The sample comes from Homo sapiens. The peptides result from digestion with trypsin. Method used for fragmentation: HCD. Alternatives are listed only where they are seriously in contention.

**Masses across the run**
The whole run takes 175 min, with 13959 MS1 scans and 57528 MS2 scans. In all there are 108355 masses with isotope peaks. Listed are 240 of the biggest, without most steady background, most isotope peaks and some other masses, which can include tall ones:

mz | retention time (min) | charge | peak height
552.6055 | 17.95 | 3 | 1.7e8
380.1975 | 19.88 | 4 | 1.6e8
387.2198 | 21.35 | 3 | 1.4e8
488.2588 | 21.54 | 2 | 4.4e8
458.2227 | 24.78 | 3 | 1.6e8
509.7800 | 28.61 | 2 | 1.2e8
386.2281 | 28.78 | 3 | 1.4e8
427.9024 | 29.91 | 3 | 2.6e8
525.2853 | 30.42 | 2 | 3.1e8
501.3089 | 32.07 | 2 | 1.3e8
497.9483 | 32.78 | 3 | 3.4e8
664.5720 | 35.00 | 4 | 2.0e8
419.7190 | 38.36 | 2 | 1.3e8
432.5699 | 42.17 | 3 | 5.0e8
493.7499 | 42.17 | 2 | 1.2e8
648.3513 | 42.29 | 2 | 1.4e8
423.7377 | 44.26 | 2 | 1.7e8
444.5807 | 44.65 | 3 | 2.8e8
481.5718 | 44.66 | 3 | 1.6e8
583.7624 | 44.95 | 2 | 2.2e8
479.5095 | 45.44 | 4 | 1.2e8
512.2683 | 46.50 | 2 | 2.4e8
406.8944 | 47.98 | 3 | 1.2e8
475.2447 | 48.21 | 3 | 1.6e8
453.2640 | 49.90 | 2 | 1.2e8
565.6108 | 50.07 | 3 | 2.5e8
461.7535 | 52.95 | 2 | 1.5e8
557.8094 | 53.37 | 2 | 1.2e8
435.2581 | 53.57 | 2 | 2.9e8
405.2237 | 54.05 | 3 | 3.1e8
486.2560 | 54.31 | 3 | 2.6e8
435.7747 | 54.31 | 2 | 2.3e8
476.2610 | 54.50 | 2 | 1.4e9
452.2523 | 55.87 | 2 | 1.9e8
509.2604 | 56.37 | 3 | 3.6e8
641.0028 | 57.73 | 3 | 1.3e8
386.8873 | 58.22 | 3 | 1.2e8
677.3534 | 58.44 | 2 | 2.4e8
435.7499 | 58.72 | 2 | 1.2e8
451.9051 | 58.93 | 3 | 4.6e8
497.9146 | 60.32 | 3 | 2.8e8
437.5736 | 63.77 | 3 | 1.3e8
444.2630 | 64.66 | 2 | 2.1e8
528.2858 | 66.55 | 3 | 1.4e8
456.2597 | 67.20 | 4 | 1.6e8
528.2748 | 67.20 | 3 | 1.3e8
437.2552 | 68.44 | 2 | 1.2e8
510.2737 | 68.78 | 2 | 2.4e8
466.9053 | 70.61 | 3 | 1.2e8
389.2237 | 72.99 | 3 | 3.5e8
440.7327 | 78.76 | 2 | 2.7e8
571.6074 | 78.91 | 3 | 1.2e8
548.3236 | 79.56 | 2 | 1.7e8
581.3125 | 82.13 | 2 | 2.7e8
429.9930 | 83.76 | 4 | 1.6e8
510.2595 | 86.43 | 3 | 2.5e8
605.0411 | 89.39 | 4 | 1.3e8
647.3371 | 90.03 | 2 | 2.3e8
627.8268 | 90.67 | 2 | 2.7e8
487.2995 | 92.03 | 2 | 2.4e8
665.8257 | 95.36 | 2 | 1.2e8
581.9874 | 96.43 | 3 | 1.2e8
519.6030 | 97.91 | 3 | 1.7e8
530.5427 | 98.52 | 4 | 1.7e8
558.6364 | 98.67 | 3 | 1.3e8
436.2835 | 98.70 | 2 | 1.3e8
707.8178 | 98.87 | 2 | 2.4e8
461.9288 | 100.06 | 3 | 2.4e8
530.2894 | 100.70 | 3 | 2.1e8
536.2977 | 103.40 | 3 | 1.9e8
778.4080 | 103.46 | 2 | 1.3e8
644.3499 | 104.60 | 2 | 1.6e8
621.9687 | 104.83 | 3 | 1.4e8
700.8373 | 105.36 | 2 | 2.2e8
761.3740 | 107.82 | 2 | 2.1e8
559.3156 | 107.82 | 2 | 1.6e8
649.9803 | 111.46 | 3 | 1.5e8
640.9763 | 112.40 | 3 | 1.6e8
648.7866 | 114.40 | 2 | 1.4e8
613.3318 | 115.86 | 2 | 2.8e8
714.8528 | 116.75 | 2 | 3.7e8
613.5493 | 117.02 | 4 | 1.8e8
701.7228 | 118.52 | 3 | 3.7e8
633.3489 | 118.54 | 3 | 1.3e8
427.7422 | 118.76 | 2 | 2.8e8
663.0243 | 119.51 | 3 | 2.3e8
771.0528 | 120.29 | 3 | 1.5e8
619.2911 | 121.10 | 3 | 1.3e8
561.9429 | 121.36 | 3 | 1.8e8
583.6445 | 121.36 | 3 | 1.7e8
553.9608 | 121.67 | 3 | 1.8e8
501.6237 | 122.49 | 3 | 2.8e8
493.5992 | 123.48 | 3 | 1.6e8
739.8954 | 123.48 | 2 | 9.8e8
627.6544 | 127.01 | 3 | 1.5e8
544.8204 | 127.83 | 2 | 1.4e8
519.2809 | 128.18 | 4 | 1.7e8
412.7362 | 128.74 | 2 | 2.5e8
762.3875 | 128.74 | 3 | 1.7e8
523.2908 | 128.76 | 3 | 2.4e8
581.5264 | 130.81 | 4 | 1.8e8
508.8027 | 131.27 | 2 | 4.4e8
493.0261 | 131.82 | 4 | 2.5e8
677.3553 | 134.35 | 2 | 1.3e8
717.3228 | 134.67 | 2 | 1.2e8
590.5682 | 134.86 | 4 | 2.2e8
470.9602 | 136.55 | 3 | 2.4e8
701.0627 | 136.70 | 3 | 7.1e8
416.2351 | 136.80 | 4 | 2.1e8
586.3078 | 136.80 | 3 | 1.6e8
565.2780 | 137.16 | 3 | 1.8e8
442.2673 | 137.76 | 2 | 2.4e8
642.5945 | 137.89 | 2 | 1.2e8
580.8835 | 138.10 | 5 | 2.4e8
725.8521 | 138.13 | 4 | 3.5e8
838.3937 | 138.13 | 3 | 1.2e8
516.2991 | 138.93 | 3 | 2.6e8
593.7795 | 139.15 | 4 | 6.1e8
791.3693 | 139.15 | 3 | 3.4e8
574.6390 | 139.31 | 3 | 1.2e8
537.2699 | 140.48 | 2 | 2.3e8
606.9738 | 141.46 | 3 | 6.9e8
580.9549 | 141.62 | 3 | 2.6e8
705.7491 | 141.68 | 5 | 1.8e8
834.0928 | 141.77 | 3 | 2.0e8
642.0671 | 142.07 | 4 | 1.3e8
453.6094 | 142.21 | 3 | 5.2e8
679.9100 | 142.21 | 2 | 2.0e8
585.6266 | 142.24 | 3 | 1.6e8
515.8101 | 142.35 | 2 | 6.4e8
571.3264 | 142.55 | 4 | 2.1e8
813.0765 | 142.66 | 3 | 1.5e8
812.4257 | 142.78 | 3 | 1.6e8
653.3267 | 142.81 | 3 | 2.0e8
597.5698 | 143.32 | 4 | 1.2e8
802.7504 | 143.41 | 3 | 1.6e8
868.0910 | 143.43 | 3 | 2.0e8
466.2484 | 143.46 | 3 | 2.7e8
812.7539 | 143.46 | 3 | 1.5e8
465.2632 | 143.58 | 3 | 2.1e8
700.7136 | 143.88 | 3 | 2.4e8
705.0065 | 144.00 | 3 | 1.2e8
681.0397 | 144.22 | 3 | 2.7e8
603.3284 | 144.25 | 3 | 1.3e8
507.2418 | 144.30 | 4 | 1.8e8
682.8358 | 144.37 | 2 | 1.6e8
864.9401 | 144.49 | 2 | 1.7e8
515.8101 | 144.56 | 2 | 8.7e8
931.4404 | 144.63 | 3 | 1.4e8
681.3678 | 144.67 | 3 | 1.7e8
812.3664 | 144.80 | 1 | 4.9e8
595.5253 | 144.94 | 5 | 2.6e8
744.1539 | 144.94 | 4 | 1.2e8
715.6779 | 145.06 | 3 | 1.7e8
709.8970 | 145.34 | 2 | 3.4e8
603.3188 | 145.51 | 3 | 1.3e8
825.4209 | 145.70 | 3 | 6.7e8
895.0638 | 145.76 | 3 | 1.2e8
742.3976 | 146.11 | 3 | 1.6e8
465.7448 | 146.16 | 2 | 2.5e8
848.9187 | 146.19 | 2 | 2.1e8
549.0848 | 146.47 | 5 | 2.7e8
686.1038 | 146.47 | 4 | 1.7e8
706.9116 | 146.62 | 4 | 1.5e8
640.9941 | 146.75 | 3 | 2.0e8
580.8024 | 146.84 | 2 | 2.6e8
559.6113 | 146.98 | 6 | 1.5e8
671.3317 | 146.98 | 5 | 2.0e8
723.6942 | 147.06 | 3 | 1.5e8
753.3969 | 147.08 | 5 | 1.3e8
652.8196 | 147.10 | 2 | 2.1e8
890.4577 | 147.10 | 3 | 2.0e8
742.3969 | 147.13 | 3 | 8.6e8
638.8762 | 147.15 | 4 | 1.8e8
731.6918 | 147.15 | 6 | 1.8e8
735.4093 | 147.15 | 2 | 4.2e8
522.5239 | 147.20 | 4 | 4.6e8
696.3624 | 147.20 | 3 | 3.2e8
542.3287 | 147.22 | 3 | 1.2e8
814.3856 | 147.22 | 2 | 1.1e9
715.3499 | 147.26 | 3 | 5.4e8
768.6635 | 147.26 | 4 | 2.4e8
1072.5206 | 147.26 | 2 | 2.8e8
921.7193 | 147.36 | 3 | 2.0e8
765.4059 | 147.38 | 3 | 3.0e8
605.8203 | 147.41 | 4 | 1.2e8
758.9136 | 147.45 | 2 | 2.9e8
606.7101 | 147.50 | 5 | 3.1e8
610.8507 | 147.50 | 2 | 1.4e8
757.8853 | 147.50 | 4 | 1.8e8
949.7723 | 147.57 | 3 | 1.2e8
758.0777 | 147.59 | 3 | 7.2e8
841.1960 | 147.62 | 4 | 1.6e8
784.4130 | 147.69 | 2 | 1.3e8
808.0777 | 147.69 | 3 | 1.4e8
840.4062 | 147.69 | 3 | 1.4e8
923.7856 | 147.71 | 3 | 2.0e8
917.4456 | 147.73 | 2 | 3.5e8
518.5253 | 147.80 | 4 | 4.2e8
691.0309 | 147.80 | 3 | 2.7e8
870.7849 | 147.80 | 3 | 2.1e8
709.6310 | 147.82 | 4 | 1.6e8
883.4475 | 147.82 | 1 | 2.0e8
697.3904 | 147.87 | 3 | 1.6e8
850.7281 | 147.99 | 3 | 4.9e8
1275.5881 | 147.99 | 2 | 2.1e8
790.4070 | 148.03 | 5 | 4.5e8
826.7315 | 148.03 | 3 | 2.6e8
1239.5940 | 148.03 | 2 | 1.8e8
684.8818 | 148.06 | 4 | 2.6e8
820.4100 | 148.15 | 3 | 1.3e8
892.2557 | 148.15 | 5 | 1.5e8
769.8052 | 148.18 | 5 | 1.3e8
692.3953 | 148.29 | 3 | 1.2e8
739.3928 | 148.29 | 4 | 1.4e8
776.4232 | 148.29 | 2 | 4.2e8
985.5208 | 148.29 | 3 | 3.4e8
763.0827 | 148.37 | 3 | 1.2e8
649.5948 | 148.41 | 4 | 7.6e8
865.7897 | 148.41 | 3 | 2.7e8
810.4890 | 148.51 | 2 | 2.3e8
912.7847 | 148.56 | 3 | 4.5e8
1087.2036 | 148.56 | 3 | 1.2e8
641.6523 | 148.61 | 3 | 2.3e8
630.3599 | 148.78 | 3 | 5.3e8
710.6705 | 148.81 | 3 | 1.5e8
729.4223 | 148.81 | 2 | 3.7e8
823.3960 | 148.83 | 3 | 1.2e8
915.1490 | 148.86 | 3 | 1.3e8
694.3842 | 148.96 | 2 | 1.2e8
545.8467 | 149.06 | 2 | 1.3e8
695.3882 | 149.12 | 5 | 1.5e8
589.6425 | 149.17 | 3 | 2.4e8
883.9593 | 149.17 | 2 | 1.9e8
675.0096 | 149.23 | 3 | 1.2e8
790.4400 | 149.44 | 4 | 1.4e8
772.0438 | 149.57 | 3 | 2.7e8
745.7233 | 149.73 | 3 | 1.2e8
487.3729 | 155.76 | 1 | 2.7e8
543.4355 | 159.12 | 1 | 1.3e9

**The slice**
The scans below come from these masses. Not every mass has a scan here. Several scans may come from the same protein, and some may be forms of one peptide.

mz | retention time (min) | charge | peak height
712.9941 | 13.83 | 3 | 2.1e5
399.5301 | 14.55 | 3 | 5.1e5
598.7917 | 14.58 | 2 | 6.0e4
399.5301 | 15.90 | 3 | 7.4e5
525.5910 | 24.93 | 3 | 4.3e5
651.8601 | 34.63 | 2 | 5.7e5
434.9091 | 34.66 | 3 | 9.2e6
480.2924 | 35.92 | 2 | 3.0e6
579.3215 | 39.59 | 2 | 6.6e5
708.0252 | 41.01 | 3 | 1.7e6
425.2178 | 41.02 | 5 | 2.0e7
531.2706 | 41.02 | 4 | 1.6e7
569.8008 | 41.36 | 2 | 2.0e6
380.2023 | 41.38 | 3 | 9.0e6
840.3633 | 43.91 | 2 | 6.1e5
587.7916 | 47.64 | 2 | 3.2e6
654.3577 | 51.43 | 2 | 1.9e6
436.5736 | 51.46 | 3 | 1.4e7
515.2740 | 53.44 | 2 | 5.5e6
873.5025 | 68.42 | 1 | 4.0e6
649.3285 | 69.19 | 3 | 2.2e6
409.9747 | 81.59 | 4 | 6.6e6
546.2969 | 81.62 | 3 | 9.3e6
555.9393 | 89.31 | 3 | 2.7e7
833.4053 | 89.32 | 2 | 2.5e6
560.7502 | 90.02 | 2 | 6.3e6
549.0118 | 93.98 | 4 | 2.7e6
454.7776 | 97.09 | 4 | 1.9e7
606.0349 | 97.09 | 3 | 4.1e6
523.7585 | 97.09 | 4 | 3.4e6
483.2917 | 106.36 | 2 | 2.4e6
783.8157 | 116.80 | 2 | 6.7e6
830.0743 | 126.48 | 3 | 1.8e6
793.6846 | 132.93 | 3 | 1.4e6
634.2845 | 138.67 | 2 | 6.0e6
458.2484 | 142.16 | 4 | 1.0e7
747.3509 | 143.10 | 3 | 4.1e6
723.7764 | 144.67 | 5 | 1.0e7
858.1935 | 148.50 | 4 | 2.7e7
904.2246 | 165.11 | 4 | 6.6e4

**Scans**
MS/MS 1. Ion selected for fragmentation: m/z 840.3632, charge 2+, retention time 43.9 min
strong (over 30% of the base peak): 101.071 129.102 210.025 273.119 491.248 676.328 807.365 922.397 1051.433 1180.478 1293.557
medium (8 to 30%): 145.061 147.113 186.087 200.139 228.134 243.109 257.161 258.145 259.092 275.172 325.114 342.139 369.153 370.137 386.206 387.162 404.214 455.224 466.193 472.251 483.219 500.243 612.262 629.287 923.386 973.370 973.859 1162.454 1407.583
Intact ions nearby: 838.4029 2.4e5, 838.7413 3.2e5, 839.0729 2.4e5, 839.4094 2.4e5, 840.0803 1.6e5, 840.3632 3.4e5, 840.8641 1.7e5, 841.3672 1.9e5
Fragment matches: y1 = 147.113 | y2 = 275.172 | y3 = 404.214 | y4 = 491.248 | y6 = 676.328 | y7 = 807.365 | y8 = 922.397 | y9 = 1051.433 | y10 = 1180.478 | y11 = 1293.557 | y12 = 1407.583 | b2 = 145.061 | b3 = 273.119 | b4 = 387.162 | b5 = 500.243 | b6 = 629.287 | y1-H2O = 129.102 | y2-H2O = 257.161 | y2-NH3 = 258.145 | y3-H2O = 386.206 | y10-H2O = 1162.454 | b4-H2O = 369.153 | b4-NH3 = 370.137 | b5-NH3 = 483.219 | b6-NH3 = 612.262 | a5 = 472.251 | int(GQ) = 186.087 | int(NL-CO) = 200.139 | int(NL) = 228.134 | int(QN) = 243.109 | int(EE) = 259.092 | imm(Q) = 101.071
Hits:
1) SGQNLEEDMGQSEQK - 0.99
Source protein: GrpE protein homolog 1, mitochondrial (GRPEL1, Q9HAV7)

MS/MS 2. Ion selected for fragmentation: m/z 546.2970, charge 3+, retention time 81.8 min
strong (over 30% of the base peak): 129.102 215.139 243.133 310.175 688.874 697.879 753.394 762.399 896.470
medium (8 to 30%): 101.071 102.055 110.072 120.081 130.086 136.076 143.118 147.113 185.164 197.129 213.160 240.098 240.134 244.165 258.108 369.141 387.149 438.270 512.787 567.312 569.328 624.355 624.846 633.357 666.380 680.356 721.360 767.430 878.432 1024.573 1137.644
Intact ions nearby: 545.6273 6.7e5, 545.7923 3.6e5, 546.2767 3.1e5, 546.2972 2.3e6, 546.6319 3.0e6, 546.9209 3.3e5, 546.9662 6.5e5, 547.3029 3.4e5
Fragment matches: y1 = 147.113 | y2 = 310.175 | y3 = 438.270 | y4 = 567.312 | y5 = 666.380 | y6 = 767.430 | y7 = 896.470 | y8 = 1024.573 | y8²⁺ = 512.787 | y9 = 1137.644 | y9²⁺ = 569.328 | y10²⁺ = 633.357 | y11²⁺ = 697.879 | y12²⁺ = 762.399 | b2 = 243.133 | y1-H2O = 129.102 | y1-NH3 = 130.086 | y10-H2O²⁺ = 624.355 | y10-NH3²⁺ = 624.846 | y11-H2O²⁺ = 688.874 | y12-H2O²⁺ = 753.394 | a2 = 215.139 | int(EQ-H2O) = 240.098 | int(EQ) = 258.108 | int(EEQ-H2O) = 369.141 | int(EEQ) = 387.149 | imm(Q) = 101.071 | imm(E) = 102.055 | imm(Y) = 136.076
Hits:
1) LEEQLKETVEKYK - 0.99
Source protein: GrpE protein homolog 1, mitochondrial (GRPEL1, Q9HAV7)

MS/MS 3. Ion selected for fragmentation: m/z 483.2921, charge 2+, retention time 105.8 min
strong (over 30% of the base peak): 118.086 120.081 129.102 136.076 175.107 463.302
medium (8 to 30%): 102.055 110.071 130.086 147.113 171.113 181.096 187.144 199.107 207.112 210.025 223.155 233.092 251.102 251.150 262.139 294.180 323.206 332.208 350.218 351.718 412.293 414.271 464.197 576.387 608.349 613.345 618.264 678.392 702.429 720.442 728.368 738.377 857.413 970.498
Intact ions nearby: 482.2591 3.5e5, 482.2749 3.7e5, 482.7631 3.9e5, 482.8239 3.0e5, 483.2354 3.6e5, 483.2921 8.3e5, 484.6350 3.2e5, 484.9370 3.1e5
Fragment matches: y1 = 118.086 | y2 = 175.107 | b2 = 251.150 | b3 = 350.218 | b4 = 463.302 | b5 = 576.387 | b7 = 720.442 | b6-H2O²⁺ = 323.206 | b7-H2O = 702.429 | b7-H2O²⁺ = 351.718 | a2 = 223.155 | imm(H) = 110.071
Hits:
1) HIVIISGAGV - 0.99
Source protein: NAD-dependent protein deacylase sirtuin-5, mitochondrial (SIRT5, Q9NXA8)

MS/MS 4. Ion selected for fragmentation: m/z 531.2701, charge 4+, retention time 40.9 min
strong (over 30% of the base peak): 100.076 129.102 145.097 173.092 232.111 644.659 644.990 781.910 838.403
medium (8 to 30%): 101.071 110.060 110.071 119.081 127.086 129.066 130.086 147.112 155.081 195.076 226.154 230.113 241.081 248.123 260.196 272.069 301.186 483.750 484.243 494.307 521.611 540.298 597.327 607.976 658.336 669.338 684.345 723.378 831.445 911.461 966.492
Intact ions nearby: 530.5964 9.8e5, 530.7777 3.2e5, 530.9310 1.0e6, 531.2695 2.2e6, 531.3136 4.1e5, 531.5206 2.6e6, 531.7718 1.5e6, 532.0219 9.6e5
Fragment matches: y1 = 147.112 | y2 = 260.196 | y4 = 494.307 | y6 = 723.378 | y7 = 838.403 | y8 = 966.492 | y8²⁺ = 483.750 | y9²⁺ = 540.298 | y11²⁺ = 669.338 | y13²⁺ = 781.910 | y13³⁺ = 521.611 | y14²⁺ = 831.445 | y15²⁺ = 911.461 | y15³⁺ = 607.976 | y17³⁺ = 684.345 | b2 = 173.092 | y1-H2O = 129.102 | y1-NH3 = 130.086 | b2-H2O = 155.081 | a2 = 145.097 | int(PK) = 226.154 | int(TQ) = 230.113 | int(PKEE) = 484.243 | int(PKEEI) = 597.327 | imm(Q) = 101.071 | imm(H) = 110.071
Hits:
1) ATQC[Carbamidomethyl]VPKEEIKDDNPHLK - 0.99
Source protein: GrpE protein homolog 1, mitochondrial (GRPEL1, Q9HAV7)

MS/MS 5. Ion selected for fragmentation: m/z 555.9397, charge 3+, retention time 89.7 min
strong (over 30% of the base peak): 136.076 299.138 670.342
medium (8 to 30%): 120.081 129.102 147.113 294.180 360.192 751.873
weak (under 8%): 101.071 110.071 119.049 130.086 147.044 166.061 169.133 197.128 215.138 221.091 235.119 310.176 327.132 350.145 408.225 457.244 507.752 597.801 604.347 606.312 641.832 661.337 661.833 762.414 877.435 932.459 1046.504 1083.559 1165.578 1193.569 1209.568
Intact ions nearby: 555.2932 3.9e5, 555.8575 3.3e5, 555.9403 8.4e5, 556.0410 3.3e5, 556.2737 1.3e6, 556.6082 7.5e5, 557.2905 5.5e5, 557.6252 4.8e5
Fragment matches: y1 = 147.113 | y2 = 294.180 | y3 = 408.225 | y9 = 1083.559 | y10²⁺ = 606.312 | y11²⁺ = 641.832 | y12²⁺ = 670.342 | y13²⁺ = 751.873 | b2 = 327.132 | y1-H2O = 129.102 | y1-NH3 = 130.086 | y10-NH3²⁺ = 597.801 | y12-H2O²⁺ = 661.337 | y12-NH3²⁺ = 661.833 | a2 = 299.138 | int(YG) = 221.091 | imm(Q) = 101.071 | imm(F) = 120.081 | imm(Y) = 136.076
Hits:
1) YYGAQTVRSTMNFK - 0.99
Source protein: Fumarate hydratase, mitochondrial (FH, P07954)

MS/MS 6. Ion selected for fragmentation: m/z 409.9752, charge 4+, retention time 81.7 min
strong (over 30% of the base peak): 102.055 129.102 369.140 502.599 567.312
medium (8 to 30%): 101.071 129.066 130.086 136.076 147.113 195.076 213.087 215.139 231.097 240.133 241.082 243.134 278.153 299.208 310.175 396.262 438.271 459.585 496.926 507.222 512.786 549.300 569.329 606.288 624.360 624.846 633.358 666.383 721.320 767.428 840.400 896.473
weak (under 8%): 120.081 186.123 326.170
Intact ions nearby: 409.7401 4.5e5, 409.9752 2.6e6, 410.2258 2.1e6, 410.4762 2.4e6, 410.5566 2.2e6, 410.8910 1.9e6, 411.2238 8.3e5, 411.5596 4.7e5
The same neutral mass as scan 2, in a different charge state and at about the same time. The peaks in common include scan 2's y3, y4, y5, y6, y7, y8²⁺, y9²⁺ and y10²⁺.
Fragment matches: y1 = 147.113 | y2 = 310.175 | y3 = 438.271 | y4 = 567.312 | y5 = 666.383 | y6 = 767.428 | y7 = 896.473 | y8²⁺ = 512.786 | y9²⁺ = 569.329 | y10²⁺ = 633.358 | b2 = 243.134 | y1-H2O = 129.102 | y1-NH3 = 130.086 | y4-H2O = 549.300 | y10-NH3²⁺ = 624.846 | a2 = 215.139 | int(ET-H2O) = 213.087 | int(ET) = 231.097 | imm(Q) = 101.071 | imm(E) = 102.055 | imm(Y) = 136.076
Hits:
1) LEEQLKETVEKYK - 0.99
Source protein: GrpE protein homolog 1, mitochondrial (GRPEL1, Q9HAV7)

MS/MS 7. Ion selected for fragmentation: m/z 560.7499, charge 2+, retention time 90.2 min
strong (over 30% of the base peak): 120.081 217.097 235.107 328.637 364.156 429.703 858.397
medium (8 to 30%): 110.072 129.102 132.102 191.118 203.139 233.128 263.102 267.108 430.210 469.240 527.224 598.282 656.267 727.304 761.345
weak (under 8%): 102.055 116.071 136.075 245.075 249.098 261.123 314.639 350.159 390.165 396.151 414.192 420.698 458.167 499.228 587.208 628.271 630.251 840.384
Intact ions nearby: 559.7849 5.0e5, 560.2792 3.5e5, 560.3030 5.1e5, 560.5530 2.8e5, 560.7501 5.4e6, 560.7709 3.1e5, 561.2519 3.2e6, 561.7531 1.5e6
Fragment matches: y1 = 132.102 | y2 = 203.139 | y4 = 469.240 | y5 = 598.282 | y6 = 761.345 | y7 = 858.397 | y7²⁺ = 429.703 | b2 = 263.102 | y7-H2O = 840.384 | y7-H2O²⁺ = 420.698 | a2 = 235.107 | int(PY-CO) = 233.128 | int(EH-H2O) = 249.098 | int(PY) = 261.123 | int(EH) = 267.108 | int(PYE) = 390.165 | int(EHE) = 396.151 | int(PYEH) = 527.224 | int(PYEHE) = 656.267 | int(PYEHEA) = 727.304 | imm(E) = 102.055 | imm(H) = 110.072 | imm(F) = 120.081 | imm(Y) = 136.075
Hits:
1) FDPYEHEAL - 0.99
Source protein: GrpE protein homolog 1, mitochondrial (GRPEL1, Q9HAV7)

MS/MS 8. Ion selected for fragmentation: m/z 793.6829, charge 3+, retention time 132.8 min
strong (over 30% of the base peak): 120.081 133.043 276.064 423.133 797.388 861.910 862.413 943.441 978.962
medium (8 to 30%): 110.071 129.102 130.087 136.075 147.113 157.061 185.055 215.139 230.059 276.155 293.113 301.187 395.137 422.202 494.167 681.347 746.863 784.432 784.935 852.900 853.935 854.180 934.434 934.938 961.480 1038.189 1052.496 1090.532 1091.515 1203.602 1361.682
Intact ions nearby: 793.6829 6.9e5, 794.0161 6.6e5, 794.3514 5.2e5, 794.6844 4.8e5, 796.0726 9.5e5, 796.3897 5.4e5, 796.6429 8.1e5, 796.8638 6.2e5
Fragment matches: y1 = 147.113 | y2 = 276.155 | y7 = 862.413 | y8 = 961.480 | y9 = 1090.532 | y10 = 1203.602 | y12 = 1361.682 | y12²⁺ = 681.347 | y13²⁺ = 746.863 | y14²⁺ = 797.388 | y15²⁺ = 861.910 | y16²⁺ = 943.441 | y17²⁺ = 978.962 | y18²⁺ = 1052.496 | b2 = 276.064 | b3 = 423.133 | b4 = 494.167 | y1-H2O = 129.102 | y1-NH3 = 130.087 | y15-H2O²⁺ = 852.900 | y16-H2O²⁺ = 934.434 | y16-NH3²⁺ = 934.938 | a1 = 133.043 | a3 = 395.137 | int(TI) = 215.139 | int(YE) = 293.113 | imm(F) = 120.081 | imm(Y) = 136.075
Hits:
1) C[Carbamidomethyl]DFAYETMGTIEVQRGNMEK - 0.99
Source protein: Mitochondrial import receptor subunit TOM70 (TOMM70, O94826)

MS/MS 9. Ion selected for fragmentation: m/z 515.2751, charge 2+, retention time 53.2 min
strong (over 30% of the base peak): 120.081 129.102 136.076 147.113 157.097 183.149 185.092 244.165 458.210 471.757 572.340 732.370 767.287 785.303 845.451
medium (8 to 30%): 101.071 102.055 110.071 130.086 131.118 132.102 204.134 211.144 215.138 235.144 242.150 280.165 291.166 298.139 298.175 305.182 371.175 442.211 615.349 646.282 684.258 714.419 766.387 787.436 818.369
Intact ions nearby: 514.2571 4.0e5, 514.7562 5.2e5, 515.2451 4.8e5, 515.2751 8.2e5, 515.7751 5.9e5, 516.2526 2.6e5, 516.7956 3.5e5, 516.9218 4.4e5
Fragment matches: y1 = 147.113 | y2 = 204.134 | y3 = 291.166 | y6 = 572.340 | y7 = 732.370 | y8 = 845.451 | y9²⁺ = 471.757 | b2 = 185.092 | b3 = 298.175 | b4 = 458.210 | y1-H2O = 129.102 | y1-NH3 = 130.086 | b3-H2O = 280.165 | a2 = 157.097 | int(PI-CO) = 183.149 | int(PI) = 211.144 | int(PIC[Carbamidomethyl]) = 371.175 | int(IC[Carbamidomethyl]PA) = 442.211
Hits:
1) SPIC[Carbamidomethyl]PALSGK - 0.99
Source protein: NAD-dependent protein deacylase sirtuin-5, mitochondrial (SIRT5, Q9NXA8)

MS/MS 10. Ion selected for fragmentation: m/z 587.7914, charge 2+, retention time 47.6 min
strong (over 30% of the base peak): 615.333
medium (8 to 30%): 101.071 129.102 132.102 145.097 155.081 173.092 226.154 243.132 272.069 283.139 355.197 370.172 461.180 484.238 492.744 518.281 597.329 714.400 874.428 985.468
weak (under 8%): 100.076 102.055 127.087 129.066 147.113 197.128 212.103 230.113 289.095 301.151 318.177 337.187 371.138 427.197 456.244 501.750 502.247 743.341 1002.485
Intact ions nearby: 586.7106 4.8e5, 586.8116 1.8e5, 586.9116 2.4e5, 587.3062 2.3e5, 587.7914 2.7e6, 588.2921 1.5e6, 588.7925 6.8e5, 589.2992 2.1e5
Fragment matches: y1 = 132.102 | y4 = 518.281 | y5 = 615.333 | y6 = 714.400 | y7 = 874.428 | y8 = 1002.485 | y8²⁺ = 501.750 | b2 = 173.092 | b3 = 301.151 | b4 = 461.180 | y2-H2O = 243.132 | y8-NH3 = 985.468 | y8-H2O²⁺ = 492.744 | b2-H2O = 155.081 | b3-H2O = 283.139 | a2 = 145.097 | int(VP) = 197.128 | int(TQ-H2O) = 212.103 | int(PK) = 226.154 | int(TQ) = 230.113 | int(QC[Carbamidomethyl]) = 289.095 | int(PKE-H2O) = 337.187 | int(PKE) = 355.197 | int(PKEE) = 484.238 | imm(Q) = 101.071 | imm(E) = 102.055
Hits:
1) ATQC[Carbamidomethyl]VPKEEI - 0.99
Source protein: GrpE protein homolog 1, mitochondrial (GRPEL1, Q9HAV7)

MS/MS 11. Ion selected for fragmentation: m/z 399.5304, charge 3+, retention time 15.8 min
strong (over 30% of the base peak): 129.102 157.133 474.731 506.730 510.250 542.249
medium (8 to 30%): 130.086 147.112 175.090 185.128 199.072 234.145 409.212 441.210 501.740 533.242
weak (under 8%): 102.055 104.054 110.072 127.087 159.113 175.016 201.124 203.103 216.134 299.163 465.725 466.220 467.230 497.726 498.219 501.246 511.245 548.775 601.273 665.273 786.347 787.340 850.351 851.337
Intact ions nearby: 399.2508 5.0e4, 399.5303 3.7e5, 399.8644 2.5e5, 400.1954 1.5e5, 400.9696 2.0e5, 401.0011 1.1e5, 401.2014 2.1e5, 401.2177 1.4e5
Fragment matches: y1 = 147.112 | y2 = 234.145 | y7²⁺ = 441.210 | y8²⁺ = 506.730 | y9²⁺ = 542.249 | b2 = 185.128 | y1-H2O = 129.102 | y1-NH3 = 130.086 | y2-H2O = 216.134 | y7-CH4SO²⁺ = 409.212 | y8-CH4SO²⁺ = 474.731 | y8-H2O²⁺ = 497.726 | y8-NH3²⁺ = 498.219 | y9-CH4SO²⁺ = 510.250 | y9-H2O²⁺ = 533.242 | a2 = 157.133 | imm(E) = 102.055 | imm(M) = 104.054
Hits:
1) LAMTREM[Oxidation]NSK - 0.90
2) LAM[Oxidation]TREMNSK - 0.10
Source protein: Protein kinase C and casein kinase substrate in neurons protein 1 (PACSIN1, Q9BY11)

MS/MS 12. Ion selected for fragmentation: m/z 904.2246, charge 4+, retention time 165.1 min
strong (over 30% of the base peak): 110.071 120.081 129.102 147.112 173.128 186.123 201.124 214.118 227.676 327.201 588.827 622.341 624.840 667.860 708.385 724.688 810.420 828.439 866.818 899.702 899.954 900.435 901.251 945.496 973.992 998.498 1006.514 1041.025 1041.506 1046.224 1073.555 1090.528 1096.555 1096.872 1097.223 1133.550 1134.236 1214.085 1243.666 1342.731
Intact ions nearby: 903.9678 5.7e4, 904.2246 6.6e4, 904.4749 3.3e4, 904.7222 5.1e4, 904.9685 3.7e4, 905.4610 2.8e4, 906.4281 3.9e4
Fragment matches: y1 = 147.112 | y8 = 945.496 | y9 = 1073.555 | y11 = 1243.666 | y12 = 1342.731 | y19²⁺ = 1090.528 | b2 = 214.118 | b3 = 327.201 | b6 = 622.341 | b11²⁺ = 588.827 | b13²⁺ = 667.860 | b19²⁺ = 1006.514 | b20³⁺ = 724.688 | b23²⁺ = 1214.085 | y1-H2O = 129.102 | b14-H2O²⁺ = 708.385 | a2 = 186.123 | parent-NH3⁴⁺ = 899.702 | imm(H) = 110.071 | imm(F) = 120.081 | parent-NH3⁴⁺ 13C = 899.954
Hits:
1) NVLHSARLLGDASVSFTENC[Carbamidomethyl]VVGIQANTERINK via the M+1 peak - 0.90
Source protein: Fumarate hydratase, mitochondrial (FH, P07954)

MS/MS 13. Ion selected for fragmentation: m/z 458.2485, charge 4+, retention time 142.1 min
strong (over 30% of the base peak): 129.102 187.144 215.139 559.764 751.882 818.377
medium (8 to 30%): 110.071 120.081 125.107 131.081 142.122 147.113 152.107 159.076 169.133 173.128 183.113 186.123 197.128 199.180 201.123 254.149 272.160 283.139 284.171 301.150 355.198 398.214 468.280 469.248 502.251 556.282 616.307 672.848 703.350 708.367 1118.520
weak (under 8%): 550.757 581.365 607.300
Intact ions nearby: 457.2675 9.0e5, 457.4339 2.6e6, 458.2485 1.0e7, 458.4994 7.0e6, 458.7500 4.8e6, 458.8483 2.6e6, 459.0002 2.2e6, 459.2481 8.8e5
Fragment matches: -
Hits: unassigned

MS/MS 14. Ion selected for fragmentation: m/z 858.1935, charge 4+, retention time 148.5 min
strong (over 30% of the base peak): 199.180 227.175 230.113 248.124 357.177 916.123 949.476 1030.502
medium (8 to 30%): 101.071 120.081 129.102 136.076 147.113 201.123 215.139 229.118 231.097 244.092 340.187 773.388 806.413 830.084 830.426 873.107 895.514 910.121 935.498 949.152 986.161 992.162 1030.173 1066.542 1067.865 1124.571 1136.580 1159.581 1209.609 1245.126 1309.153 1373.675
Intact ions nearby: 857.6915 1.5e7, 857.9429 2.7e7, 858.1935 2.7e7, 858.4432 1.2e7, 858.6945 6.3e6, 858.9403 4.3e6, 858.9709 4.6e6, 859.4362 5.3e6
Fragment matches: y1 = 147.113 | y16²⁺ = 935.498 | y18²⁺ = 1066.542 | y20²⁺ = 1159.581 | y20³⁺ = 773.388 | y21³⁺ = 806.413 | y22³⁺ = 830.084 | y23²⁺ = 1309.153 | y23³⁺ = 873.107 | y24²⁺ = 1373.675 | y24³⁺ = 916.123 | y25³⁺ = 949.152 | y27³⁺ = 1030.173 | y28³⁺ = 1067.865 | b2 = 227.175 | y1-H2O = 129.102 | a2 = 199.180 | int(LD-CO) = 201.123 | int(LD) = 229.118 | int(DQ) = 244.092 | int(LDQ) = 357.177 | imm(Q) = 101.071 | imm(F) = 120.081 | y22³⁺ 13C = 830.426 | y27³⁺ 13C = 1030.502
Hits:
1) ILLDQVEEAVADFDEC[Carbamidomethyl]IRLRPESALAQAQK via the M+2 peak - 0.90
Source protein: Mitochondrial import receptor subunit TOM70 (TOMM70, O94826)

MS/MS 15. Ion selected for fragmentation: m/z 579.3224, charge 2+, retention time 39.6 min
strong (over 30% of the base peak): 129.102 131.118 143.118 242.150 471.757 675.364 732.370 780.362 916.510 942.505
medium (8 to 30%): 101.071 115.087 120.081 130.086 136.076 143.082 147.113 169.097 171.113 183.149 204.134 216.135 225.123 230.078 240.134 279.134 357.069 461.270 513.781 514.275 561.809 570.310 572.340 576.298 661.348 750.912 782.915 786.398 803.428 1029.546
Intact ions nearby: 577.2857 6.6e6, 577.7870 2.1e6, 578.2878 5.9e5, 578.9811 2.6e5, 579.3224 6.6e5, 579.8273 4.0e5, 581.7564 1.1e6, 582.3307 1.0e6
Against scan 9, the neutral mass is about 128.09 Da heavier. Shared peaks include scan 9's y1, y2, y6, y7 and y9²⁺.
Fragment matches: y1 = 147.113 | y2 = 204.134 | y6 = 572.340 | y7 = 732.370 | y9 = 942.505 | y9²⁺ = 471.757 | y10 = 1029.546 | b2 = 216.135 | y1-H2O = 129.102 | y1-NH3 = 130.086 | parent-H2O²⁺ = 570.310
Hits:
1) KSPIC[Carbamidomethyl]PALSGK - 0.99
Source protein: NAD-dependent protein deacylase sirtuin-5, mitochondrial (SIRT5, Q9NXA8)

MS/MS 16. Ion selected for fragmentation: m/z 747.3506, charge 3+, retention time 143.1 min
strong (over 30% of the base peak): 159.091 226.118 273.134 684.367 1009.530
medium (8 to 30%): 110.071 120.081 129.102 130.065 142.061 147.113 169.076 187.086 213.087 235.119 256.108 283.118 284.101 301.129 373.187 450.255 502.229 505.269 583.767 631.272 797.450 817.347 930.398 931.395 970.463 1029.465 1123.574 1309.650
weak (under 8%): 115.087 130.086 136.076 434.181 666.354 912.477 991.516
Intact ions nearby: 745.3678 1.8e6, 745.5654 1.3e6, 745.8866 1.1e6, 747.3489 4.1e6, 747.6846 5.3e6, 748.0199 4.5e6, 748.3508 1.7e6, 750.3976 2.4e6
Fragment matches: y1 = 147.113 | y4 = 450.255 | y6 = 684.367 | y7 = 797.450 | y8 = 912.477 | y9 = 1009.530 | y9²⁺ = 505.269 | y10 = 1123.574 | y11 = 1309.650 | y16²⁺ = 970.463 | b2 = 301.129 | b7 = 931.395 | y1-H2O = 129.102 | y1-NH3 = 130.086 | y6-H2O = 666.354 | y9-H2O = 991.516 | b2-H2O = 283.118 | b2-NH3 = 284.101 | a2 = 273.134 | int(PD) = 213.087 | int(PQ) = 226.118 | int(PH) = 235.119 | int(PQF) = 373.187 | int(PQFE) = 502.229 | int(PQFEE) = 631.272 | int(PQFEEW) = 817.347 | imm(H) = 110.071 | imm(F) = 120.081 | imm(W) = 159.091
Hits:
1) NWPQFEEWNPDLPHTTTK - 0.99
Source protein: Protein kinase C and casein kinase substrate in neurons protein 1 (PACSIN1, Q9BY11)

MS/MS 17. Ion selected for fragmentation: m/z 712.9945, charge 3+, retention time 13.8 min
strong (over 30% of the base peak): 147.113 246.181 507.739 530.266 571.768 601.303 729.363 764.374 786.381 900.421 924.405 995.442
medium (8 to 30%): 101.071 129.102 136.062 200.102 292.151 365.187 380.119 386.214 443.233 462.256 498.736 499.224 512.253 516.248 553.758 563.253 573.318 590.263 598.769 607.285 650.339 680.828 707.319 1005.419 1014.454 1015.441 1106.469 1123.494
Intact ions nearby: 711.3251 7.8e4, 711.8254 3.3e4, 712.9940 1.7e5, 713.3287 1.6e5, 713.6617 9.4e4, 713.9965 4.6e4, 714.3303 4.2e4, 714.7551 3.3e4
Fragment matches: y1 = 147.113 | y2 = 246.181 | y4 = 462.256 | y6 = 650.339 | y7 = 764.374 | y8 = 924.405 | y9 = 995.442 | y10 = 1123.494 | b4 = 386.214 | b5 = 443.233 | b6 = 530.266 | b7 = 601.303 | b8 = 729.363 | b8²⁺ = 365.187 | b9 = 786.381 | b10 = 900.421 | b11 = 1014.454 | b11²⁺ = 507.739 | b12²⁺ = 571.768 | b13²⁺ = 607.285 | y1-H2O = 129.102 | y10-NH3 = 1106.469 | b6-H2O = 512.253 | b7-H2O²⁺ = 292.151 | b11-H2O²⁺ = 498.736 | b11-NH3²⁺ = 499.224 | b12-NH3²⁺ = 563.253 | b13-NH3²⁺ = 598.769 | parent-NH3³⁺ = 707.319 | int(AQ) = 200.102 | imm(Q) = 101.071
Hits:
1) SRAAGSAQGNNQAC[Carbamidomethyl]NSTSEVK - 0.99
Source protein: Cingulin-like protein 1 (CGNL1, Q0VF96)

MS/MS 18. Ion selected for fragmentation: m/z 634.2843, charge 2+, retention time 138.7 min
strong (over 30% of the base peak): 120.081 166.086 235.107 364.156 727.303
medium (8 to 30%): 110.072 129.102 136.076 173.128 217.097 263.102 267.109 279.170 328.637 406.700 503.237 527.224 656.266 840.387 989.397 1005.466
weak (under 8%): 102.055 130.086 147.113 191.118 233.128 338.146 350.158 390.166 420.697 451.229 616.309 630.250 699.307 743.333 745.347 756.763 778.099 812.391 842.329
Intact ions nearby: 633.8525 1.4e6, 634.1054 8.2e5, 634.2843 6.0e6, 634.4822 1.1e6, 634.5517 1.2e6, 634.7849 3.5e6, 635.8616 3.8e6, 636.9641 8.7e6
Relative to scan 7, this peptide measures about 147.07 Da heavier. The peaks in common include that scan's b2. Shifted by that mass, divided by the ion's charge: that scan's y1 to 279.170 (y2 here), y4 to 616.309 (y5 here), y5 to 745.347 (y6 here), y7 to 1005.466 (y8 here), y7²⁺ to 503.237 (y8²⁺ here).
Fragment matches: y1 = 166.086 | y2 = 279.170 | y5 = 616.309 | y6 = 745.347 | y8 = 1005.466 | y8²⁺ = 503.237 | b2 = 263.102 | b8 = 989.397 | a2 = 235.107 | int(EH) = 267.109 | int(HEA) = 338.146 | int(PYE) = 390.166 | int(HEAL) = 451.229 | int(PYEH) = 527.224 | int(PYEHE) = 656.266 | int(PYEHEA) = 727.303 | imm(E) = 102.055 | imm(H) = 110.072 | imm(F) = 120.081 | imm(Y) = 136.076
Hits:
1) FDPYEHEALF - 0.99
Source protein: GrpE protein homolog 1, mitochondrial (GRPEL1, Q9HAV7)

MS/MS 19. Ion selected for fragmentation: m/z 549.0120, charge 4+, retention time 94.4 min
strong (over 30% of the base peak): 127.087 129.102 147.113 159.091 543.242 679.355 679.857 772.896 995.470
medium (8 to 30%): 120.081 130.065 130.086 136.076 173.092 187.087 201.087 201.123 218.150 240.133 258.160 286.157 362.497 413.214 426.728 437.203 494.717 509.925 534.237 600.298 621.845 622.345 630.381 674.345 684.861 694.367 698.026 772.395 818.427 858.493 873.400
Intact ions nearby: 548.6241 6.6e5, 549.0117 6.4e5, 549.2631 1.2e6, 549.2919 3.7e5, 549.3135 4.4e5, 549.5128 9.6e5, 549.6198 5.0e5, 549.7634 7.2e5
Fragment matches: y1 = 147.113 | y4 = 600.298 | y7 = 873.400 | y7²⁺ = 437.203 | y8²⁺ = 494.717 | y9²⁺ = 543.242 | y9³⁺ = 362.497 | b5 = 694.367 | b7 = 995.470 | y1-H2O = 129.102 | y1-NH3 = 130.086 | y9-H2O²⁺ = 534.237 | imm(F) = 120.081 | imm(Y) = 136.076 | imm(W) = 159.091
Hits:
1) VFRQYWDIPDGTDC[Carbamidomethyl]HRK - 0.90
Source protein: NADH dehydrogenase [ubiquinone] 1 alpha subcomplex subunit 11 (NDUFA11, Q86Y39)

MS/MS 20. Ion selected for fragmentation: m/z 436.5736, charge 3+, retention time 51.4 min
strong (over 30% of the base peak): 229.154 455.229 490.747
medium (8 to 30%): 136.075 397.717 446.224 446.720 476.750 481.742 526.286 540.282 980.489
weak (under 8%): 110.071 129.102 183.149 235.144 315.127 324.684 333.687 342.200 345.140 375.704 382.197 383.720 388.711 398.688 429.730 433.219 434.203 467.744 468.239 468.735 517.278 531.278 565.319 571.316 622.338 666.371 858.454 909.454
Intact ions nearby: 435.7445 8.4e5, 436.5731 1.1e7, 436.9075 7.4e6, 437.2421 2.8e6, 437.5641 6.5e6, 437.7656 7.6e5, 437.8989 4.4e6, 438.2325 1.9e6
Fragment matches: y2 = 229.154 | b5 = 565.319 | b6 = 666.371 | b6²⁺ = 333.687 | b7²⁺ = 397.717 | b8 = 909.454 | b8²⁺ = 455.229 | b9 = 980.489 | b9²⁺ = 490.747 | b10²⁺ = 540.282 | b6-H2O²⁺ = 324.684 | b7-H2O²⁺ = 388.711 | b8-H2O²⁺ = 446.224 | b8-NH3²⁺ = 446.720 | b9-H2O²⁺ = 481.742 | b10-H2O²⁺ = 531.278 | int(QDA) = 315.127 | int(TQD) = 345.140 | imm(H) = 110.071
Hits:
1) IGRTHTQDAVPL - 0.99
Source protein: Fumarate hydratase, mitochondrial (FH, P07954)

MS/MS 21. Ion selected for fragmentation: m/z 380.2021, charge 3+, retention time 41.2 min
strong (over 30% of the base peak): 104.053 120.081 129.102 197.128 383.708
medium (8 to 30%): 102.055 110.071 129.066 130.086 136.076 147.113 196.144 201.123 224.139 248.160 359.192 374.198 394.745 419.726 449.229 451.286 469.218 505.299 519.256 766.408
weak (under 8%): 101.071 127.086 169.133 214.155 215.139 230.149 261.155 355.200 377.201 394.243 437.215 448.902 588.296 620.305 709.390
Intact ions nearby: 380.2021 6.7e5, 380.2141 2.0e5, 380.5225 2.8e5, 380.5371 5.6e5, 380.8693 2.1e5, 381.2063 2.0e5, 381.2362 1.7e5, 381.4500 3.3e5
Fragment matches: y1 = 147.113 | y2 = 248.160 | y3 = 377.201 | y4 = 505.299 | y6 = 709.390 | y6²⁺ = 355.200 | y7 = 766.408 | y7²⁺ = 383.708 | y8²⁺ = 449.229 | y1-H2O = 129.102 | y1-NH3 = 130.086 | y2-H2O = 230.149 | y3-H2O = 359.192 | b2-H2O = 224.139 | b5-H2O = 469.218 | b8-H2O²⁺ = 437.215 | a1 = 101.071 | a2 = 214.155 | parent-H2O³⁺ = 374.198 | imm(E) = 102.055 | imm(M) = 104.053 | imm(F) = 120.081
Hits:
1) QIMGGFKETK - 0.99
Source protein: Protein kinase C and casein kinase substrate in neurons protein 1 (PACSIN1, Q9BY11)

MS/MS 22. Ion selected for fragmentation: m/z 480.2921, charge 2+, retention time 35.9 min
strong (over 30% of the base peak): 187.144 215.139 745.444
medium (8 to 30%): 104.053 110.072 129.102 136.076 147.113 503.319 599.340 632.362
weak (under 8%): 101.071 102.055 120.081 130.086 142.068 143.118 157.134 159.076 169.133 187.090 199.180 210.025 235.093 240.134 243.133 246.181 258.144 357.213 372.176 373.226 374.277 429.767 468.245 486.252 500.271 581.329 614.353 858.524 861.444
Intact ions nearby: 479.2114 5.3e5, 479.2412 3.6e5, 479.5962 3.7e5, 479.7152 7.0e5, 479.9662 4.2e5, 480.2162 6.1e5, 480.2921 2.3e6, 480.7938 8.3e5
Fragment matches: y1 = 147.113 | y2 = 246.181 | y3 = 374.277 | y4 = 503.319 | y5 = 632.362 | y6 = 745.444 | y6²⁺ = 373.226 | y7 = 858.524 | y7²⁺ = 429.767 | b2 = 215.139 | y1-H2O = 129.102 | y1-NH3 = 130.086 | y5-H2O = 614.353 | a2 = 187.144 | int(EK-H2O) = 240.134 | int(LE) = 243.133 | int(EK) = 258.144 | int(EKV) = 357.213 | int(LEE) = 372.176 | int(EEKV) = 486.252 | int(LEEK) = 500.271 | imm(E) = 102.055
Hits:
1) TLLEEKVK - 0.99
Source protein: GrpE protein homolog 1, mitochondrial (GRPEL1, Q9HAV7)

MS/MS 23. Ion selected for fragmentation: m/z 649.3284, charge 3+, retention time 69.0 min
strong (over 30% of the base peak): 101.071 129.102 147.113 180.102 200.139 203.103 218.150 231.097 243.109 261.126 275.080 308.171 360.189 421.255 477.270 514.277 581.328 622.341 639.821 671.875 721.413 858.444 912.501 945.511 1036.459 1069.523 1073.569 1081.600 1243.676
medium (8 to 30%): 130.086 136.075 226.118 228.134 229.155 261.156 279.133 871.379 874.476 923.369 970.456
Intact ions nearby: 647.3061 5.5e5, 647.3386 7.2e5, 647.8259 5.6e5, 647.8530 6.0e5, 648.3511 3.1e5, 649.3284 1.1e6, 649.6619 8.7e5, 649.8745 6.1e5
Fragment matches: y1 = 147.113 | y2 = 261.156 | y7 = 874.476 | y8 = 945.511 | y9 = 1073.569 | y11 = 1243.676 | y11²⁺ = 622.341 | y12²⁺ = 671.875 | y13²⁺ = 721.413 | y15²⁺ = 858.444 | b2 = 231.097 | y1-H2O = 129.102 | y1-NH3 = 130.086 | a2 = 203.103 | imm(Q) = 101.071
Hits:
1) TENC[Carbamidomethyl]VVGIQANTERINK - 0.99
Source protein: Fumarate hydratase, mitochondrial (FH, P07954)

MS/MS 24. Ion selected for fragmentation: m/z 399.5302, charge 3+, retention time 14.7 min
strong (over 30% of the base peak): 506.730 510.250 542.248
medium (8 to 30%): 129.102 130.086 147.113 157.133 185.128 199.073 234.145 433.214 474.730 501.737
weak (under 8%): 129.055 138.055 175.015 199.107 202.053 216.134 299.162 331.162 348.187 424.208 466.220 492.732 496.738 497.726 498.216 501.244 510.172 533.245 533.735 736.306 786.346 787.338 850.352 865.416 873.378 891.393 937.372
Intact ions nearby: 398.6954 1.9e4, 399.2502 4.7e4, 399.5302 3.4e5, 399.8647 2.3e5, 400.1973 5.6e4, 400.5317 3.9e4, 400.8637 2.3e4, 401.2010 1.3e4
The same precursor as scan 11. A modification may sit on another residue here, which would move the fragments between the two sites. The peaks in common include scan 11's b2, y1, y2, y8²⁺ and y9²⁺.
Fragment matches: y1 = 147.113 | y2 = 234.145 | y3 = 348.187 | y7 = 865.416 | y8²⁺ = 506.730 | y9²⁺ = 542.248 | b2 = 185.128 | b4 = 433.214 | y1-H2O = 129.102 | y1-NH3 = 130.086 | y2-H2O = 216.134 | y3-NH3 = 331.162 | y7-H2O²⁺ = 424.208 | y8-CH4SO²⁺ = 474.730 | y8-H2O²⁺ = 497.726 | y8-NH3²⁺ = 498.216 | y9-CH4SO²⁺ = 510.250 | y9-H2O²⁺ = 533.245 | y9-NH3²⁺ = 533.735 | a2 = 157.133
Hits:
1) LAM[Oxidation]TREMNSK - 0.95
2) LAMTREM[Oxidation]NSK - 0.05
Source protein: Protein kinase C and casein kinase substrate in neurons protein 1 (PACSIN1, Q9BY11)

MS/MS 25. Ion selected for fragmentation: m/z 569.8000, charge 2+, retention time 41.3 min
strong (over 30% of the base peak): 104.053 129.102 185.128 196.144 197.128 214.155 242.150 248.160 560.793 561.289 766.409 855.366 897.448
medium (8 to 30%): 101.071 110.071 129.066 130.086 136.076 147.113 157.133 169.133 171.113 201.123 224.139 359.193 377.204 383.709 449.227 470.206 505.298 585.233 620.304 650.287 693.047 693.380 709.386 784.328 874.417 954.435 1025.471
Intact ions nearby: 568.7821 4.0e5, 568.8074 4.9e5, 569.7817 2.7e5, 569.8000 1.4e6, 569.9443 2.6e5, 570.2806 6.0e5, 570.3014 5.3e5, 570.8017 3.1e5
Same neutral mass as scan 21, at another charge and at about the same time. Recurring here: that scan's y1, y2, y3, y4, y6, y7, y7²⁺ and y8²⁺.
Fragment matches: y1 = 147.113 | y2 = 248.160 | y3 = 377.204 | y4 = 505.298 | y6 = 709.386 | y7 = 766.409 | y7²⁺ = 383.709 | y8 = 897.448 | y8²⁺ = 449.227 | b2 = 242.150 | y1-H2O = 129.102 | y1-NH3 = 130.086 | y3-H2O = 359.193 | b2-H2O = 224.139 | b5-NH3 = 470.206 | b8-NH3 = 874.417 | a1 = 101.071 | a2 = 214.155 | parent-H2O²⁺ = 560.793 | parent-NH3²⁺ = 561.289 | imm(M) = 104.053
Hits:
1) QIMGGFKETK - 0.99
Source protein: Protein kinase C and casein kinase substrate in neurons protein 1 (PACSIN1, Q9BY11)

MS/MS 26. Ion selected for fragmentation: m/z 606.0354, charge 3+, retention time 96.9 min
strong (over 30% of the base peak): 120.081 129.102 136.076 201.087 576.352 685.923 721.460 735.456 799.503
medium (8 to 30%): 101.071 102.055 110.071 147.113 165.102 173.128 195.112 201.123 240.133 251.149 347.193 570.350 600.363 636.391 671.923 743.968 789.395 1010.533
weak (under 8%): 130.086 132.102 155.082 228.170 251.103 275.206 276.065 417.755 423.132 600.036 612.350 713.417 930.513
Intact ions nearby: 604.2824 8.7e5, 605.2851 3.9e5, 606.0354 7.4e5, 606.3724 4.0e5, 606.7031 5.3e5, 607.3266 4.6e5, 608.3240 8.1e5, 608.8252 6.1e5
Fragment matches: y3 = 347.193 | b2 = 251.149 | b7²⁺ = 417.755 | b12²⁺ = 636.391 | b13²⁺ = 685.923 | b14²⁺ = 735.456 | b15²⁺ = 799.503 | y2-H2O = 201.087 | parent-H2O³⁺ = 600.036 | parent-NH3³⁺ = 600.363 | imm(E) = 102.055 | imm(H) = 110.071
Hits:
1) LHGRTLRPALVGVVKEA - 0.90
Source protein: GrpE protein homolog 1, mitochondrial (GRPEL1, Q9HAV7)

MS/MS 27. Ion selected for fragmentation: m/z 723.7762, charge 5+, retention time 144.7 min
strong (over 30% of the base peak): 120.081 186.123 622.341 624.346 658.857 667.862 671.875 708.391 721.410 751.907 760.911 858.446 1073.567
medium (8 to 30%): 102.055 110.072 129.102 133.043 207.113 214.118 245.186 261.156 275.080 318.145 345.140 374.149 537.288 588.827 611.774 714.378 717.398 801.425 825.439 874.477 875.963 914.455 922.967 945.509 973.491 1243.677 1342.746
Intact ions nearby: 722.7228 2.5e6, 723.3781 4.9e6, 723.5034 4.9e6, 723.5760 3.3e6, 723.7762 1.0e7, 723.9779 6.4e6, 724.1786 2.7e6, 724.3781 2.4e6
Fragment matches: y2 = 261.156 | y7 = 874.477 | y8 = 945.509 | y9 = 1073.567 | y9²⁺ = 537.288 | y11 = 1243.677 | y12 = 1342.746 | y12²⁺ = 671.875 | y13²⁺ = 721.410 | y14²⁺ = 801.425 | y15²⁺ = 858.446 | y16²⁺ = 922.967 | y17²⁺ = 973.491 | b2 = 214.118 | b11²⁺ = 588.827 | b12²⁺ = 624.346 | b13²⁺ = 667.862 | b14²⁺ = 717.398 | b15²⁺ = 760.911 | y1-H2O = 129.102 | y16-NH3²⁺ = 914.455 | b13-H2O²⁺ = 658.857 | b14-H2O²⁺ = 708.391 | b15-H2O²⁺ = 751.907 | b16-H2O²⁺ = 825.439 | b17-H2O²⁺ = 875.963 | a2 = 186.123 | int(NC[Carbamidomethyl]) = 275.080 | int(TEN) = 345.140 | int(NC[Carbamidomethyl]V) = 374.149 | imm(E) = 102.055 | imm(H) = 110.072 | imm(F) = 120.081 | imm(C(cam)) = 133.043
Hits:
1) NVLHSARLLGDASVSFTENC[Carbamidomethyl]VVGIQANTERINK via the M+2 peak - 0.99
Source protein: Fumarate hydratase, mitochondrial (FH, P07954)

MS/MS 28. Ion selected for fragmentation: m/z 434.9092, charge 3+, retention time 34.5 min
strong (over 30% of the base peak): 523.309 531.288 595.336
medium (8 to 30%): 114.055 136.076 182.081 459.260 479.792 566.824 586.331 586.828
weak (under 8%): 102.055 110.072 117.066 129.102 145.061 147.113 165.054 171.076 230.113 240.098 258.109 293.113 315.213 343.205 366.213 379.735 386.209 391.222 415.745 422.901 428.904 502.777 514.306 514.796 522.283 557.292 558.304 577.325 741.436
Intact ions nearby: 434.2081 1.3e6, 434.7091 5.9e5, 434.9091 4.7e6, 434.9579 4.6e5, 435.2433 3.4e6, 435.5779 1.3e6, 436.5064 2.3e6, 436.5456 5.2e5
Fragment matches: y1 = 147.113 | y5²⁺ = 315.213 | y6²⁺ = 379.735 | y8²⁺ = 479.792 | y9²⁺ = 523.309 | y10²⁺ = 566.824 | y11²⁺ = 595.336 | b1 = 114.055 | b2 = 171.076 | b3 = 258.109 | y1-H2O = 129.102 | y6-NH3 = 741.436 | y9-H2O²⁺ = 514.306 | y9-NH3²⁺ = 514.796 | y11-H2O²⁺ = 586.331 | y11-NH3²⁺ = 586.828 | b3-H2O = 240.098 | a3 = 230.113 | parent-H2O³⁺ = 428.904 | int(GS-CO) = 117.066 | int(GS) = 145.061 | imm(E) = 102.055
Hits:
1) [Acetyl]-AGSSSLEAVRRK - 0.99
Source protein: Isoform 5 of Tropomyosin alpha-1 chain (TPM1, P09493-5)

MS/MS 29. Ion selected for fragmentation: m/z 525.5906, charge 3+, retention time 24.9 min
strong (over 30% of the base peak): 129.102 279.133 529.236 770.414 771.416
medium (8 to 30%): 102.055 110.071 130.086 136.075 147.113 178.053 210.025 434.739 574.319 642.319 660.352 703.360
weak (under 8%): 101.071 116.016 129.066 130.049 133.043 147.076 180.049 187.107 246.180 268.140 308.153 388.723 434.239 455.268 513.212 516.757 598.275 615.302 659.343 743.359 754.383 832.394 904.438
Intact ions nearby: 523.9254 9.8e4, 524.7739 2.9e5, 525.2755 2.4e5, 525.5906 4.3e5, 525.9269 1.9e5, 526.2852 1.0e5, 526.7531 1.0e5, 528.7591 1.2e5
Fragment matches: y1 = 147.113 | y2 = 246.180 | y6 = 574.319 | y7 = 703.360 | y8 = 832.394 | b4 = 455.268 | b5 = 615.302 | b5²⁺ = 308.153 | b6 = 743.359 | y1-H2O = 129.102 | y1-NH3 = 130.086 | b2-NH3 = 268.140 | b5-NH3 = 598.275 | a1 = 101.071 | imm(E) = 102.055 | imm(C(cam)) = 133.043
Hits:
1) QRLGC[Carbamidomethyl]QEEGAAEVK - 0.99
Source protein: G protein-coupled receptor kinase 5 (GRK5, P34947)

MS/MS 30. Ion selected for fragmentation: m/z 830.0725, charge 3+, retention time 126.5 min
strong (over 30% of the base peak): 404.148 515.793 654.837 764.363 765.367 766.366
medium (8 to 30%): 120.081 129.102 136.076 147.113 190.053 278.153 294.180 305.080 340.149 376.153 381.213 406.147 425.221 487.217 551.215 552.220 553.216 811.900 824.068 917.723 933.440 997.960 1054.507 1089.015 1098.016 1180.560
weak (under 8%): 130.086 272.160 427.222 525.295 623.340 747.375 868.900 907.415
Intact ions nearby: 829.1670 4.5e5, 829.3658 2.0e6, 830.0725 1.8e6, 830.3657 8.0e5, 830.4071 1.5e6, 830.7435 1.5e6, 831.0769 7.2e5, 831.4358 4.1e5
Fragment matches: y1 = 147.113 | y2 = 294.180 | y3 = 381.213 | y5 = 623.340 | y10 = 1180.560 | b9²⁺ = 515.793 | b11²⁺ = 654.837 | b13²⁺ = 747.375 | b14²⁺ = 811.900 | b16²⁺ = 933.440 | b17²⁺ = 997.960 | b18²⁺ = 1054.507 | b19²⁺ = 1098.016 | y1-NH3 = 130.086 | b19-H2O²⁺ = 1089.015 | a2 = 129.102 | parent-H2O³⁺ = 824.068 | imm(F) = 120.081 | imm(Y) = 136.076
Hits:
1) GVRVRALYDYDGQEQDELSFK - 0.90
Source protein: Protein kinase C and casein kinase substrate in neurons protein 1 (PACSIN1, Q9BY11)

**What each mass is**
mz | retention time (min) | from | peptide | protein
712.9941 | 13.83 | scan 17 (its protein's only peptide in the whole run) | SRAAGSAQGNNQAC[Carbamidomethyl]NSTSEVK | CGNL1 (rests on one peptide)
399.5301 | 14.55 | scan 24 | LAM[Oxidation]TREMNSK (site uncertain) | PACSIN1
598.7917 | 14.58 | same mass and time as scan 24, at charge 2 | LAM[Oxidation]TREMNSK (site uncertain) | PACSIN1
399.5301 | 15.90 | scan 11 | LAMTREM[Oxidation]NSK (site uncertain) | PACSIN1
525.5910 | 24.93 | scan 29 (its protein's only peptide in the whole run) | QRLGC[Carbamidomethyl]QEEGAAEVK | GRK5 (rests on one peptide)
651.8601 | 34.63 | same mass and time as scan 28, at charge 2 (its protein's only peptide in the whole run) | [Acetyl]-AGSSSLEAVRRK | TPM1 (rests on one peptide)
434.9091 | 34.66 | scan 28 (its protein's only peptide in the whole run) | [Acetyl]-AGSSSLEAVRRK | TPM1 (rests on one peptide)
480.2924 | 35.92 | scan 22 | TLLEEKVK | GRPEL1
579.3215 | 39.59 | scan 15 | KSPIC[Carbamidomethyl]PALSGK | SIRT5
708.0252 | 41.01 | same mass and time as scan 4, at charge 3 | ATQC[Carbamidomethyl]VPKEEIKDDNPHLK | GRPEL1
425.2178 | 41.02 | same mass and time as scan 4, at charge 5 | ATQC[Carbamidomethyl]VPKEEIKDDNPHLK | GRPEL1
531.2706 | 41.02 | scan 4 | ATQC[Carbamidomethyl]VPKEEIKDDNPHLK | GRPEL1
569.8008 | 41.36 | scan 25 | QIMGGFKETK | PACSIN1
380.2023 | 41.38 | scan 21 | QIMGGFKETK | PACSIN1
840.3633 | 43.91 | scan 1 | SGQNLEEDMGQSEQK | GRPEL1
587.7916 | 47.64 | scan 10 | ATQC[Carbamidomethyl]VPKEEI | GRPEL1
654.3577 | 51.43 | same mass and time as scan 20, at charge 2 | IGRTHTQDAVPL | FH
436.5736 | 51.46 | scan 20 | IGRTHTQDAVPL | FH
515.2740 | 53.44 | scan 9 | SPIC[Carbamidomethyl]PALSGK | SIRT5
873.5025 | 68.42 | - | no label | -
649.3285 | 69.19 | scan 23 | TENC[Carbamidomethyl]VVGIQANTERINK | FH
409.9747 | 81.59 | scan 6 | LEEQLKETVEKYK | GRPEL1
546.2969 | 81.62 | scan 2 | LEEQLKETVEKYK | GRPEL1
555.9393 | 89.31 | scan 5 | YYGAQTVRSTMNFK | FH
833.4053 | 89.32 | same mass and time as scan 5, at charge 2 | YYGAQTVRSTMNFK | FH
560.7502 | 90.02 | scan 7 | FDPYEHEAL | GRPEL1
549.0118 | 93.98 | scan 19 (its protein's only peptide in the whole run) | VFRQYWDIPDGTDC[Carbamidomethyl]HRK | NDUFA11 (rests on one peptide)
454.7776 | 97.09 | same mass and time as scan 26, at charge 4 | LHGRTLRPALVGVVKEA | GRPEL1
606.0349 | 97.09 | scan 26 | LHGRTLRPALVGVVKEA | GRPEL1
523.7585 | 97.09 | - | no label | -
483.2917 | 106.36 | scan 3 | HIVIISGAGV | SIRT5
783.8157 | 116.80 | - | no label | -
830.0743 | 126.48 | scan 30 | GVRVRALYDYDGQEQDELSFK | PACSIN1
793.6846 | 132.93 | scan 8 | C[Carbamidomethyl]DFAYETMGTIEVQRGNMEK | TOMM70
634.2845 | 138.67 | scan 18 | FDPYEHEALF | GRPEL1
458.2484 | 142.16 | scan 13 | no label | -
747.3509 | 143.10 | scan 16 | NWPQFEEWNPDLPHTTTK | PACSIN1
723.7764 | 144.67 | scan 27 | NVLHSARLLGDASVSFTENC[Carbamidomethyl]VVGIQANTERINK via the M+2 peak | FH
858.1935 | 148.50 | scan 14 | ILLDQVEEAVADFDEC[Carbamidomethyl]IRLRPESALAQAQK via the M+2 peak | TOMM70
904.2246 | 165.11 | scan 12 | NVLHSARLLGDASVSFTENC[Carbamidomethyl]VVGIQANTERINK via the M+1 peak | FH

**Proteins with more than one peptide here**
- Scans 1, 2, 4, 6, 7, 10, 18, 22 and 26: 8 peptides of GrpE protein homolog 1, mitochondrial (GRPEL1, Q9HAV7). These scans cover residues 36-50, 59-79, 121-138, 170-179 and 201-217 of its 217 residues.
- Scans 3, 9 and 15: 3 peptides of NAD-dependent protein deacylase sirtuin-5, mitochondrial (SIRT5, Q9NXA8). These scans cover residues 52-61 and 177-187 of its 310 residues.
- Scans 5, 12, 20, 23 and 27: 4 peptides of Fumarate hydratase, mitochondrial (FH, P07954). These scans cover residues 67-80, 231-242 and 415-447 of its 510 residues.
- Scans 8 and 14: 2 peptides of Mitochondrial import receptor subunit TOM70 (TOMM70, O94826). These scans cover residues 412-441 and 544-563 of its 608 residues.
- Scans 11, 16, 21, 24, 25 and 30: 4 peptides of Protein kinase C and casein kinase substrate in neurons protein 1 (PACSIN1, Q9BY11). These scans cover residues 124-133, 169-178, 298-315 and 387-407 of its 444 residues.